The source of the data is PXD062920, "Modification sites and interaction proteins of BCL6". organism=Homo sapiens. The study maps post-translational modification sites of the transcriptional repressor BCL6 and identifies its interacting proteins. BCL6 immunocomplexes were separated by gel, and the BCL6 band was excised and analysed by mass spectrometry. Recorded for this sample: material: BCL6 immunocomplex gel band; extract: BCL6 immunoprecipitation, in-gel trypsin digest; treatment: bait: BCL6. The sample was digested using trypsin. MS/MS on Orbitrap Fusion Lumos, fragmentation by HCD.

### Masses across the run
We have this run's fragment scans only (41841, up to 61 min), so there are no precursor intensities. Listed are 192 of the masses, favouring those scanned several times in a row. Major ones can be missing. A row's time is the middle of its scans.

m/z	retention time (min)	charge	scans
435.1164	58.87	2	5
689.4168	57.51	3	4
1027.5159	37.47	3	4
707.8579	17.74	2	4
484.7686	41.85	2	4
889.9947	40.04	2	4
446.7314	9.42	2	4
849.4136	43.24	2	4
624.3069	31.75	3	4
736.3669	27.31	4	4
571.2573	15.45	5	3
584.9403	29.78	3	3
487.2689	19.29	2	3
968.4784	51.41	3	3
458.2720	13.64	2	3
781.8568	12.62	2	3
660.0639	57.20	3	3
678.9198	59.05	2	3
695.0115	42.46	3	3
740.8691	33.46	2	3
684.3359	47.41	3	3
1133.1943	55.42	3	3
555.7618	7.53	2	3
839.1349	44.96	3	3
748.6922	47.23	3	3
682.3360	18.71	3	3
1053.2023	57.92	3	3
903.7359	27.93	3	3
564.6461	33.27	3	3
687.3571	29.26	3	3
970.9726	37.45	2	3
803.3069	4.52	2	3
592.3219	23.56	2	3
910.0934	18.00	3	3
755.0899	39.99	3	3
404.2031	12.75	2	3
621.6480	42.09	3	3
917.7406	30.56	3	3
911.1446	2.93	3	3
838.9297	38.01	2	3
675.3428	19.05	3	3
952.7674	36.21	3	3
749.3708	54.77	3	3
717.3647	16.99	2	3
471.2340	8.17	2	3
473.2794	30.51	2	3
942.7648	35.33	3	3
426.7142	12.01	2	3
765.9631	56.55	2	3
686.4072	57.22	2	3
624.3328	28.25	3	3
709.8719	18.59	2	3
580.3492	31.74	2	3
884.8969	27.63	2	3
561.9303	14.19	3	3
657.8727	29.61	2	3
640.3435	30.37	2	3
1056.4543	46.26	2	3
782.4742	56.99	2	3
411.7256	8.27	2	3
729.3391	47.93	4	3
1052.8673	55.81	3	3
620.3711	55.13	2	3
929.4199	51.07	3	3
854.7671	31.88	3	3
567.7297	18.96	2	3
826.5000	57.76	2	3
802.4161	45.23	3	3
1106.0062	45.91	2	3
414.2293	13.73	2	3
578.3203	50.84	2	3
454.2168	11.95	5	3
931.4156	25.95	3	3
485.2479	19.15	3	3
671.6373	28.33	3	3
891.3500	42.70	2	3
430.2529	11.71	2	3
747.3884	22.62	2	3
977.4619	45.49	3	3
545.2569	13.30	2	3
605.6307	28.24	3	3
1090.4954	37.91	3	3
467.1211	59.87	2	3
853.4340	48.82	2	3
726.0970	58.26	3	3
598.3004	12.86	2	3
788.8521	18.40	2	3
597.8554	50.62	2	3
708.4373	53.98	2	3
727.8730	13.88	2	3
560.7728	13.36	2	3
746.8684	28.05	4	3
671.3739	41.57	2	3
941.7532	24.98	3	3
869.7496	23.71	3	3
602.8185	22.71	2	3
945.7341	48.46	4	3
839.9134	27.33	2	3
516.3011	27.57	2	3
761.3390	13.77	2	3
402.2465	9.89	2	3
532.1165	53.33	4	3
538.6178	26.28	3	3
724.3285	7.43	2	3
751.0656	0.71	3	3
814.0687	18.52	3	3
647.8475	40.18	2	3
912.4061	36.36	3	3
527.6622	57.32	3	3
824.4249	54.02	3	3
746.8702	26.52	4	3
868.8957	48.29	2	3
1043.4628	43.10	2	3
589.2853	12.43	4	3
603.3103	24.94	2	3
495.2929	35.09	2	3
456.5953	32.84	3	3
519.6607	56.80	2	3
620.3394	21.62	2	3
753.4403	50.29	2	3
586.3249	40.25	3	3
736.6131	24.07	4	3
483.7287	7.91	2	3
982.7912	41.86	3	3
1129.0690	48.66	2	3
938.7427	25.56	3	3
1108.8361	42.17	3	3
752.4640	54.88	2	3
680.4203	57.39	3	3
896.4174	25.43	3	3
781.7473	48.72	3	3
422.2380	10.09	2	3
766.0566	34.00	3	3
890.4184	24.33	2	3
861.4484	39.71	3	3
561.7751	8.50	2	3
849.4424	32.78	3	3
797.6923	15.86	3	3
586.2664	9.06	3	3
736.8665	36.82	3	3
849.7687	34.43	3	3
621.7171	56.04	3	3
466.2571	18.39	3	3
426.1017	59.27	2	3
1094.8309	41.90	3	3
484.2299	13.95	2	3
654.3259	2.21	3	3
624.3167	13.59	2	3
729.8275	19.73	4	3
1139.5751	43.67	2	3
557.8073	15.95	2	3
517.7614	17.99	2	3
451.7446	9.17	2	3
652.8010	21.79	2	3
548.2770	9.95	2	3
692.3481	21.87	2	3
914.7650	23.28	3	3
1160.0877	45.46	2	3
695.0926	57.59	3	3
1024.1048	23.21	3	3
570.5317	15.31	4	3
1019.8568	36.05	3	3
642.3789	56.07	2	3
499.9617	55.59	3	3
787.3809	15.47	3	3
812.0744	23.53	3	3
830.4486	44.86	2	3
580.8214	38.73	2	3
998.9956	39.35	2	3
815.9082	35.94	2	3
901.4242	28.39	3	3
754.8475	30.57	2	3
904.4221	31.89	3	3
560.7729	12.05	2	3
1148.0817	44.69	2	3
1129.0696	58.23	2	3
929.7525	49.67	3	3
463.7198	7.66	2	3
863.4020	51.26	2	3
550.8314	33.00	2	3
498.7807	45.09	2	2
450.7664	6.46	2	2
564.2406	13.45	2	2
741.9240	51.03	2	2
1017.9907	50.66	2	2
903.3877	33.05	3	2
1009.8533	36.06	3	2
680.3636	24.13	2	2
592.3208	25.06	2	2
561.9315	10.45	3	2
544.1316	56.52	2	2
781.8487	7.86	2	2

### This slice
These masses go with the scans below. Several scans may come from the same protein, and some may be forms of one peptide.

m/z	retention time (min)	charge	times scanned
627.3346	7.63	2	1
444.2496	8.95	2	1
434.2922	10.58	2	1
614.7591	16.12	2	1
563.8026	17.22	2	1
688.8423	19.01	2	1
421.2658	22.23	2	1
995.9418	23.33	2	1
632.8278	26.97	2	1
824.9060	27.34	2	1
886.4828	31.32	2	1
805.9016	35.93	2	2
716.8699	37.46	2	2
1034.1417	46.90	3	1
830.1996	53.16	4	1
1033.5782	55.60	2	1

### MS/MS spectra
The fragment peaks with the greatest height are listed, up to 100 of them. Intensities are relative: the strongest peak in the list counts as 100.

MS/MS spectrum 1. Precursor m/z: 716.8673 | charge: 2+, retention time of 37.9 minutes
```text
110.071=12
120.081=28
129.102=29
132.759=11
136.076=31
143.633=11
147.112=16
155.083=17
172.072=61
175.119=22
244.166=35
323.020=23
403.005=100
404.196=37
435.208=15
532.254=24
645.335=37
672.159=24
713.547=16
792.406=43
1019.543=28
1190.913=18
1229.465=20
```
Proposed sequence: GNLENLFLQC(cam)PK
How sure: very high
Peaks accounted for: 172.07 b2, 792.41 y6, 404.20 y3, 645.34 y5, 244.17 y2, 129.10 y1-H2O, 1019.54 y8, 120.08 imm F, 532.25 y4, 147.11 y1

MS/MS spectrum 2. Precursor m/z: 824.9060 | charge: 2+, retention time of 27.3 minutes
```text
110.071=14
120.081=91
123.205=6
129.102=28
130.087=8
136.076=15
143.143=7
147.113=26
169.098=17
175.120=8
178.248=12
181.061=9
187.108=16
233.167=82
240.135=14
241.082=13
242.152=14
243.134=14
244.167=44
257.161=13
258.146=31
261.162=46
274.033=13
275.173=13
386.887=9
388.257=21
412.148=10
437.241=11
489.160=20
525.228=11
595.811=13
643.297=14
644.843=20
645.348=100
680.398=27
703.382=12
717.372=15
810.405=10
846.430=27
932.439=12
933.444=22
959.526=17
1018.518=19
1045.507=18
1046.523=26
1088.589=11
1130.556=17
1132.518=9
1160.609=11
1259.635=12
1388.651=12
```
Proposed sequence: FLEEGNLEEAEIQK
How sure: very high
Peaks accounted for: 120.08 imm F, 233.17 a2, 261.16 b2, 258.15 y2-NH3, 129.10 y1-H2O, 846.43 y7, 147.11 y1, 388.26 y3, 1130.56 y10, 717.37 y6, 275.17 y2, 257.16 y2-H2O, 1388.65 y12, 1259.64 y11, 932.44 b8, 1132.52 b10, 130.09 y1-NH3

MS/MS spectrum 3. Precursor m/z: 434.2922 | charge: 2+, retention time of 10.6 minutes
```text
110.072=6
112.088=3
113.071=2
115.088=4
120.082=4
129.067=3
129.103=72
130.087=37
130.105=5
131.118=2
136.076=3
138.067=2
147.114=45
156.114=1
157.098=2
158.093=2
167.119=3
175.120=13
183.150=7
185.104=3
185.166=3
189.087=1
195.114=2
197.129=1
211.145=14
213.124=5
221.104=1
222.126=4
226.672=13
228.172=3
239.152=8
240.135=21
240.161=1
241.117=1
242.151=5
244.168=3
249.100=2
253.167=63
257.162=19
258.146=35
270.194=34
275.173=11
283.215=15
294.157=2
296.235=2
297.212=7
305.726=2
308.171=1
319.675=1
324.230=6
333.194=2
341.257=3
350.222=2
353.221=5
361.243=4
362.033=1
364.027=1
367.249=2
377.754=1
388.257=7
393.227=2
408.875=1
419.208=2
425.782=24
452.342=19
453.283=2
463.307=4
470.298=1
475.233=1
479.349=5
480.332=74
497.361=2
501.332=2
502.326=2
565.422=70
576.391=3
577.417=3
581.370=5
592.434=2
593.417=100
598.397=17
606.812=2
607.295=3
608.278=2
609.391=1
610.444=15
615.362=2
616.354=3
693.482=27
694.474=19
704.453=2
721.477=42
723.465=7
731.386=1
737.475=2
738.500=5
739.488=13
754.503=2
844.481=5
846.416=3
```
Proposed sequence: LRPLLQK
How sure: very high
Peaks accounted for: 593.42 b5, 480.33 b4, 129.10 y1-H2O, 565.42 a5, 253.17 b2-NH3, 147.11 y1, 721.48 b6, 130.09 y1-NH3, 258.15 y2-NH3, 270.19 b2, 693.48 a6, 425.78 precursor-NH3 2+, 257.16 y2-H2O, 598.40 y5, 211.15 int. PL, 275.17 y2, 297.21 b5 2+, 388.26 y3, 183.15 int. PL-CO, 324.23 int. PLL, 581.37 y5-NH3, 242.15 int. LQ, 130.11 y1-H2O isotope, 463.31 b4-NH3, 361.24 b6 2+, 576.39 b5-NH3, 112.09 imm R-NH3, 350.22 b3-NH3, 367.25 b3, 737.48 y6-NH3, 754.50 y6, 704.45 b6-NH3, 377.75 y6 2+

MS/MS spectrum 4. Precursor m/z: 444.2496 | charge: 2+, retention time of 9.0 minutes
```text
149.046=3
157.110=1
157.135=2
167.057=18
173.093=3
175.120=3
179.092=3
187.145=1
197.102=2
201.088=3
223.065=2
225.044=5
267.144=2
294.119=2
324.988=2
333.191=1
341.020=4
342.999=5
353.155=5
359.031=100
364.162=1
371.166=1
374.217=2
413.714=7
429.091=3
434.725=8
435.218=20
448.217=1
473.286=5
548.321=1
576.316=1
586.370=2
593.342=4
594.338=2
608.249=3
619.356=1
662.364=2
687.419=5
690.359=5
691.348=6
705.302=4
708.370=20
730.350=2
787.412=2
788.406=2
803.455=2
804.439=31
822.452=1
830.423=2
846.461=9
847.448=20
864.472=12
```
Proposed sequence: AETLVQAR
How sure: high
Peaks accounted for: 473.29 y4, 687.42 y6, 173.09 a2, 175.12 y1, 201.09 b2, 374.22 y3, 586.37 y5, 157.11 y1-H2O

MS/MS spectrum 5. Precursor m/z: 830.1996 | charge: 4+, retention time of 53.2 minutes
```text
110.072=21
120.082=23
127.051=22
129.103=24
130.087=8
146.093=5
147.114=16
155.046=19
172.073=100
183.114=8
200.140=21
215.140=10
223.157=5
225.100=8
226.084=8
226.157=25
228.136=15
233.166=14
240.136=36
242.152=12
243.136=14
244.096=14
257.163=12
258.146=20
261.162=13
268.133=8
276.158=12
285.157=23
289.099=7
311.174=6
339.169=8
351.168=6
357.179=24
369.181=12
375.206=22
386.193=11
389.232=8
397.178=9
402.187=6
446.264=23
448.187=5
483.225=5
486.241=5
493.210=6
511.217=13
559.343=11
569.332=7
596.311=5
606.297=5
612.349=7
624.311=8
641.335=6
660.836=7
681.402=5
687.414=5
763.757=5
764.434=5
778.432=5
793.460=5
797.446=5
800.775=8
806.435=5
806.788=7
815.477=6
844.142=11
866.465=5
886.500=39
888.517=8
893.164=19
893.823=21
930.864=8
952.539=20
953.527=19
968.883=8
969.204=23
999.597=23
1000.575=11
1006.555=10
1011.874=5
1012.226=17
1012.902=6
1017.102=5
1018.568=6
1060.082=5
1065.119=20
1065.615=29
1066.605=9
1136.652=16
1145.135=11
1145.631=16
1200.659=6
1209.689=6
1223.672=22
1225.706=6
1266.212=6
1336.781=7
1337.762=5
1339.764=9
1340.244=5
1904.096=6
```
Proposed sequence: GNLENLFLQC(cam)PKPTLQQISHIAQQLGLEK
How sure: very high
Peaks accounted for: 172.07 b2, 886.50 y8, 1065.62 y19 2+ isotope, 226.16 int. PK, 357.18 int. NLE, 129.10 y1-H2O, 446.26 y4, 120.08 imm F, 285.16 b3, 999.60 y9, 1223.67 y11, 375.21 int. NLF, 110.07 imm H, 200.14 int. NL-CO, 258.15 y2-H2O, 1065.12 y19 2+, 952.54 y17 2+, 155.05 b2-NH3, 893.16 y23 3+, 1145.63 y20 2+ isotope, 147.11 y1, 1136.65 y10, 228.14 int. NL, 233.17 int. LF-CO, 244.10 int. EN, 243.14 int. LE, 511.22 b5-NH3, 261.16 int. LF, 257.16 a3, 242.15 int. LQ, 276.16 y2, 559.34 y5, 1145.14 y20 2+, 844.14 y22 3+, 215.14 int. TL, 397.18 b4-NH3, 339.17 int. NLE-H2O, 389.23 y3, 968.88 y25 3+, 624.31 b6-NH3, 130.09 y1-NH3, 225.10 int. SH, 930.86 y24 3+, 268.13 b3-NH3, 226.08 int. EN-H2O, 612.35 y11 2+, 569.33 y15 3+, 1336.78 y12, 289.10 int. QC(cam), 815.48 y7, 641.34 b6, 1904.10 y17, 1200.66 y21-NH3 2+, 402.19 int. LQC(cam), 687.41 y6, 806.44 y21 3+, 1011.87 y26 3+, 797.45 y7-H2O, 763.76 y20 3+, 681.40 int. PTLQQI

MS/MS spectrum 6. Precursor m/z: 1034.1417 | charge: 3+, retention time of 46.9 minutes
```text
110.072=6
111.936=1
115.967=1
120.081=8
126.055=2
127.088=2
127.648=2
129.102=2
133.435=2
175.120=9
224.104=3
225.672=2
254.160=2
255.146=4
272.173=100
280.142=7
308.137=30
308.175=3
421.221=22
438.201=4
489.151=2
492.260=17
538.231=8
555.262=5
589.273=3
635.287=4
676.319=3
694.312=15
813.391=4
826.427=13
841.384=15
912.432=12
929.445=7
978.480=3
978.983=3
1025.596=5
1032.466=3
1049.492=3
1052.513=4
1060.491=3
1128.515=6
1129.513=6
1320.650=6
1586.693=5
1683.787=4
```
Proposed sequence: (ac)-AGHLASDFAFSPPPGGGGDGPGGPEPGWVDPR
How sure: high
Peaks accounted for: 272.17 y2, 308.14 b3, 421.22 b4, 492.26 b5, 694.31 b7, 841.38 b8, 826.43 y7, 912.43 b9, 175.12 y1, 120.08 imm F, 929.45 y20 2+, 280.14 a3, 1320.65 y13, 1129.51 b11-H2O isotope, 1128.52 b11-H2O, 110.07 imm H, 555.26 y10 2+, 1052.51 y9, 255.15 y2-NH3, 813.39 a8, 438.20 int. PGGPE, 308.18 int. GHL, 676.32 b7-H2O

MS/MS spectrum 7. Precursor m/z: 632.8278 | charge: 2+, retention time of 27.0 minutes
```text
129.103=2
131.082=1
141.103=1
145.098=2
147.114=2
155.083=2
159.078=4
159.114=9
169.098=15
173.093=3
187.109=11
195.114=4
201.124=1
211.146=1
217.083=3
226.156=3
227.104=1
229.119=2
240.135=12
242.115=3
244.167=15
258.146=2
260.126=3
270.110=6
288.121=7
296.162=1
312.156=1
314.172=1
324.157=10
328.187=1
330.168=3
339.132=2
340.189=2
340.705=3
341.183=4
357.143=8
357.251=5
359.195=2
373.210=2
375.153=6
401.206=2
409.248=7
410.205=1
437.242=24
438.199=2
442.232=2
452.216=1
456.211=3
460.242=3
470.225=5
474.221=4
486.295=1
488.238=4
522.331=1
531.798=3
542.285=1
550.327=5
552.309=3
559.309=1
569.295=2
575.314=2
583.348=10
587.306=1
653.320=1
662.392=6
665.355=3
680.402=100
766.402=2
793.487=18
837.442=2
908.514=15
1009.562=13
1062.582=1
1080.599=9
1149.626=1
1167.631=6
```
Proposed sequence: AENLLDGPPNPK
How sure: high
Peaks accounted for: 244.17 y2, 341.18 y3-NH3, 552.31 y5, 173.09 a2, 226.16 y2-H2O, 147.11 y1, 129.10 y1-H2O, 837.44 y8, 410.21 b4-H2O

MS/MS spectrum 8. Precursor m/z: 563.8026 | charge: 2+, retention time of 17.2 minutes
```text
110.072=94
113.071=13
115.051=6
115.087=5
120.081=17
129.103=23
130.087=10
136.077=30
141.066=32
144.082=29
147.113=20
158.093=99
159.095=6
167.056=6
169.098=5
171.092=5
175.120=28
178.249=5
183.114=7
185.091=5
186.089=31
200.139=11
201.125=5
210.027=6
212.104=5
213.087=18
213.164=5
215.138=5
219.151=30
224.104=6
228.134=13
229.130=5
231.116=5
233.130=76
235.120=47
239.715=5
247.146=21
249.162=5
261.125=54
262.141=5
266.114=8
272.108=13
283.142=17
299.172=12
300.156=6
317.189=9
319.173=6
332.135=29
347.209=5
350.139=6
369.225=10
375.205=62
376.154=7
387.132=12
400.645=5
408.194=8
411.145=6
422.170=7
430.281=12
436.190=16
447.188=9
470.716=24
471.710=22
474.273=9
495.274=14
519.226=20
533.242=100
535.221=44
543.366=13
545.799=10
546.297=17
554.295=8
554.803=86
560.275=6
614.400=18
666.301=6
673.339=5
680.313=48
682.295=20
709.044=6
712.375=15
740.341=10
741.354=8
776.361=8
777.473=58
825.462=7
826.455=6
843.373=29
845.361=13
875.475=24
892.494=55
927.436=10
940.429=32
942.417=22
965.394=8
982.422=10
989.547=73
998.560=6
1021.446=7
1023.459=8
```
Proposed sequence: HPDYAILAAR
How sure: very high
Peaks accounted for: 158.09 y1-NH3, 110.07 imm H, 554.80 precursor-H2O 2+, 989.55 y9, 777.47 y7, 892.49 y8, 235.12 b2, 136.08 imm Y, 332.14 b3-H2O, 175.12 y1, 875.48 y8-NH3, 614.40 y6, 495.27 y9 2+, 543.37 y5, 430.28 y4, 447.19 int. PDYA, 317.19 y3, 376.15 int. PDY, 560.28 int. PDYAI, 350.14 int. DYA, 159.10 y1-NH3 isotope, 229.13 y2-NH3

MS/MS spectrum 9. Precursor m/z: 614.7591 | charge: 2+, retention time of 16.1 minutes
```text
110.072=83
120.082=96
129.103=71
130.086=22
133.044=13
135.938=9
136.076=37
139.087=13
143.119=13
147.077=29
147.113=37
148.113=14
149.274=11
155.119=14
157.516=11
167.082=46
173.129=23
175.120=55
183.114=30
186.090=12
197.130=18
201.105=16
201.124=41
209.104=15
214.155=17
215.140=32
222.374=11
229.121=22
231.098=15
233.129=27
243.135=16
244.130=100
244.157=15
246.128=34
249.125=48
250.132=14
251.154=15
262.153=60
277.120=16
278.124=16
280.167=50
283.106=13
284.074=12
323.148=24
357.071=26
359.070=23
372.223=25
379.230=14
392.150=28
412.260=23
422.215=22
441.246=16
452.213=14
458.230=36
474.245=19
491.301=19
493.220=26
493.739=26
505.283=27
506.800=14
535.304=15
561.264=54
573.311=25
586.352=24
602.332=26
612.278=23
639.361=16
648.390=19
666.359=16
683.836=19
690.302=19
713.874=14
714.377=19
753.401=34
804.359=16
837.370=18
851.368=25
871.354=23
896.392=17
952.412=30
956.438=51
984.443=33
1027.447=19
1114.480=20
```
Proposed sequence: FEDFEPSDSR
How sure: very high
Peaks accounted for: 120.08 imm F, 262.15 y2, 175.12 y1, 561.26 y5, 249.13 a2, 952.41 y8, 392.15 b3, 690.30 y6, 837.37 y7, 277.12 b2

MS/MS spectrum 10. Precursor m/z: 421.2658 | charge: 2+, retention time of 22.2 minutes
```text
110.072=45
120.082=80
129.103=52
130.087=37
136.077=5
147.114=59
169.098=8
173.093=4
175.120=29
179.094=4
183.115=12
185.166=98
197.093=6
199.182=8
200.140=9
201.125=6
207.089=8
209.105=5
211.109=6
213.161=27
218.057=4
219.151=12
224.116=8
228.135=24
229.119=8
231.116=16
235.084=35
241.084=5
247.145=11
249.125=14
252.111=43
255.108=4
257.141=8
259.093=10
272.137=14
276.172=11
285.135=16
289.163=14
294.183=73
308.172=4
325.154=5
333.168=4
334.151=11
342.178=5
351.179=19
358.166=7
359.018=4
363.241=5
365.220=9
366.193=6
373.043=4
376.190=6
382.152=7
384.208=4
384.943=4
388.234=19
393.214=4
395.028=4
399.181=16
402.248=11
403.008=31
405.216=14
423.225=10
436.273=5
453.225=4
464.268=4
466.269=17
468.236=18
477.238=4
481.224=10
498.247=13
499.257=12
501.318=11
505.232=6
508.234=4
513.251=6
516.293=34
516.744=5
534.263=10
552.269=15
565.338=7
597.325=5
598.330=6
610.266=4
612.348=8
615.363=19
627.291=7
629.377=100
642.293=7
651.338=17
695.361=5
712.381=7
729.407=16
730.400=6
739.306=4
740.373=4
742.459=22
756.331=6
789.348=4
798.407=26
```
Proposed sequence: VLQNVLR
How sure: low
Peaks accounted for: 629.38 y5, 185.17 a2, 175.12 y1, 213.16 b2, 742.46 y6, 501.32 y4, 612.35 y5-NH3
Looks chimeric with: LVNHFVEEFK (3+), giving 147.11 y1, 294.18 y2, 423.23 y3, 464.27 b4, 552.27 y4, 651.34 y5, 798.41 y6

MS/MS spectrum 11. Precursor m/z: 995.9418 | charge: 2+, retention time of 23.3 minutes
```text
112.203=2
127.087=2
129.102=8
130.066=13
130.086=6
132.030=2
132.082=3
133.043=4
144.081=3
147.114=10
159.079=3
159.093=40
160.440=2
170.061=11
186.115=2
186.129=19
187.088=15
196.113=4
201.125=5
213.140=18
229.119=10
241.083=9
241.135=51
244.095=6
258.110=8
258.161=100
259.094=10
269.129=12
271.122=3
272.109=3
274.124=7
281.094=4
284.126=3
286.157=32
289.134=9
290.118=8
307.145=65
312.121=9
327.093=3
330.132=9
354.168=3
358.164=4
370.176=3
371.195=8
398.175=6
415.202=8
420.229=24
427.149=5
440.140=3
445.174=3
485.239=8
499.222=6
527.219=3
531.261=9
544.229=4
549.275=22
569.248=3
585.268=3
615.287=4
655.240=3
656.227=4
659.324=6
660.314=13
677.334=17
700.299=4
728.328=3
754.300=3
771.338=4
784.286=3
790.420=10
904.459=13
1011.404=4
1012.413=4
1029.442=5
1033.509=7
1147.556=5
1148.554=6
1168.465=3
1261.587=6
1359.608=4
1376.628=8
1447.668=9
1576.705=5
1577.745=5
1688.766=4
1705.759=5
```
Proposed sequence: WVEEADNNENLQEIC(cam)K
How sure: very high
Peaks accounted for: 258.16 a2, 307.15 y2, 159.09 imm W, 286.16 b2, 420.23 y3, 549.28 y4, 677.33 y5, 904.46 y7, 660.31 y5-NH3, 147.11 y1, 259.09 int. EE, 229.12 int. VE, 790.42 y6, 289.13 y2-H2O, 531.26 y4-H2O, 241.08 int. EE-H2O, 1447.67 y12, 312.12 int. EEA-H2O, 330.13 int. EEA, 290.12 y2-NH3, 371.20 int. LQE, 129.10 y1-H2O, 415.20 b3, 485.24 int. ENLQ, 258.11 int. QE, 1376.63 y11, 274.12 int. IC(cam), 1033.51 y8, 1148.55 y9 isotope, 1261.59 y10, 659.32 y5-H2O, 130.09 y1-NH3, 244.10 int. NE, 201.13 int. VE-CO, 1147.56 y9, 1705.76 y14, 1576.71 y13, 615.29 b5, 358.16 int. VEE, 133.04 imm C(cam), 1359.61 y11-NH3

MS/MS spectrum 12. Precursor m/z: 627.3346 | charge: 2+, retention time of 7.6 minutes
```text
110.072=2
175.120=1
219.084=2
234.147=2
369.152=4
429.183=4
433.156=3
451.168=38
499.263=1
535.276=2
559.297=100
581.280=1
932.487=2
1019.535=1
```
Proposed sequence: ALVHQLSNESR
How sure: low
Peaks accounted for: 535.28 y9 2+, 110.07 imm H, 175.12 y1

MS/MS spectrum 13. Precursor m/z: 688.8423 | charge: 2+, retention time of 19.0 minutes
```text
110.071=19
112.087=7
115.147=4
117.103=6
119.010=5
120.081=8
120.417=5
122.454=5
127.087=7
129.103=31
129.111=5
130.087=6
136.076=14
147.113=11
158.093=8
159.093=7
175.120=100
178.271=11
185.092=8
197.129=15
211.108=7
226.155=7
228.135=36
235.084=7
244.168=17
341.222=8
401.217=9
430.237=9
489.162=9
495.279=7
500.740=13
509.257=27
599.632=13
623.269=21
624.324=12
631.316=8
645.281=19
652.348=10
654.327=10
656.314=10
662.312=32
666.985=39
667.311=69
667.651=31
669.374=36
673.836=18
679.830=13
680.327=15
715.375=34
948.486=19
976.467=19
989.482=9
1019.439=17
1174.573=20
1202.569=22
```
Proposed sequence: VQISPDSGGLPER and a sodium ion in place of a proton (+21.982 Da), position not fixed by the fragments
How sure: very low
Peaks accounted for: 175.12 y1, 228.14 b2, 715.38 y7, 662.31 b6, 1202.57 b12, 1174.57 a12, 645.28 b6-NH3, 976.47 b10, 1019.44 y10-NH3, 680.33 precursor-NH3 2+, 679.83 precursor-H2O 2+, 401.22 y3, 158.09 y1-NH3, 341.22 b3, 211.11 b2-NH3, 112.09 imm R-NH3

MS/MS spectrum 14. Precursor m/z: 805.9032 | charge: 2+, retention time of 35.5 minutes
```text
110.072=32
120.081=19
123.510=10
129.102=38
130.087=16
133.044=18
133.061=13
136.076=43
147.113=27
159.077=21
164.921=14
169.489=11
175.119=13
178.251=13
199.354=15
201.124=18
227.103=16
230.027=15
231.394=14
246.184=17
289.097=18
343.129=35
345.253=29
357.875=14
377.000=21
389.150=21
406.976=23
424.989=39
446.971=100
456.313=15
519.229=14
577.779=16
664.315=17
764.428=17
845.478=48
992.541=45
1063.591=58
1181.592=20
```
Proposed sequence: none found

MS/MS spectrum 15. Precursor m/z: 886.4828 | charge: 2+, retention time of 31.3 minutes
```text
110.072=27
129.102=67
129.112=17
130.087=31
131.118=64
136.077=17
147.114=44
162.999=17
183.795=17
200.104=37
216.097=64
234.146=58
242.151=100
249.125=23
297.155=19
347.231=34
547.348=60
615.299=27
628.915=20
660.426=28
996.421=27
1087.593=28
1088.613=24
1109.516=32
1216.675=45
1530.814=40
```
Proposed sequence: LQSQVENNQALSLLSK
How sure: very high
Peaks accounted for: 242.15 b2, 129.10 y1-H2O, 216.10 int. QS, 547.35 y5, 234.15 y2, 1216.68 y11, 147.11 y1, 1530.81 y14, 200.10 int. QA, 347.23 y3, 130.09 y1-NH3, 660.43 y6

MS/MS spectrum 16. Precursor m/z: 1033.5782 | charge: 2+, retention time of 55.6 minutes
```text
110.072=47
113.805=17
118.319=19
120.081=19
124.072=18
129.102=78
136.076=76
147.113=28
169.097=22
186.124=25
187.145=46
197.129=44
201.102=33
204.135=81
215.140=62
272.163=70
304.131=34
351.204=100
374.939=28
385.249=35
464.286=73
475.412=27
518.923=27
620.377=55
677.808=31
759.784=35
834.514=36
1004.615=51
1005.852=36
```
Proposed sequence: ITLGYTQADVGLTLGVLFGK
How sure: high
Peaks accounted for: 351.20 y3, 204.14 y2, 129.10 y1-H2O, 136.08 imm Y, 464.29 y4, 272.16 int. TLG, 215.14 b2, 620.38 y6, 1004.62 y10, 187.15 a2, 197.13 b2-H2O, 834.51 y8, 385.25 b4, 147.11 y1, 186.12 y2-H2O, 120.08 imm F

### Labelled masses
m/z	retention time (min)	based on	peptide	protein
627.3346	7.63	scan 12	ALVHQLSNESR (only a guess)	OSBPL3, if the peptide is right
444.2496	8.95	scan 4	AETLVQAR	POU5F1
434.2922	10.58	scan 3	LRPLLQK	POU5F1 (or a close relative)
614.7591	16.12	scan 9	FEDFEPSDSR	HECTD3
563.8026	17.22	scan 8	HPDYAILAAR	RRM1
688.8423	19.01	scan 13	VQISPDSGGLPER plus a sodium ion in place of a proton (+21.982 Da), site not determined (only a guess)	KHSRP, if the peptide is right
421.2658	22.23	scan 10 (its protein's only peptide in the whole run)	VLQNVLR (uncertain)	PLEKHH2, if the peptide is right (rests on one peptide)
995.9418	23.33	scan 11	WVEEADNNENLQEIC(cam)K	POU5F1 (or a close relative)
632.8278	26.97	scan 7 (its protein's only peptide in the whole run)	AENLLDGPPNPK	CREBBP (rests on one peptide)
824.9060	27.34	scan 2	FLEEGNLEEAEIQK	OSBPL3
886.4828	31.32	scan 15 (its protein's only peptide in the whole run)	LQSQVENNQALSLLSK	GOLGA6A (or a close relative) (rests on one peptide)
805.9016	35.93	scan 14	unlabelled	-
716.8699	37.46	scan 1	GNLENLFLQC(cam)PK	POU5F1 (or a close relative)
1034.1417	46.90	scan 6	(ac)-AGHLASDFAFSPPPGGGGDGPGGPEPGWVDPR	POU5F1
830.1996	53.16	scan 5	GNLENLFLQC(cam)PKPTLQQISHIAQQLGLEK	POU5F1
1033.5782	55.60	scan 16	ITLGYTQADVGLTLGVLFGK	POU5F1

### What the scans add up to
- Scans 1, 3, 4, 5, 6, 11 and 16: 7 peptides of POU domain, class 5, transcription factor 1 (POU5F1, Q01860). These scans cover residues 2-33, 158-177, 200-230 and 243-271 of its 360 residues. 3 of the peptides could also come from a close relative.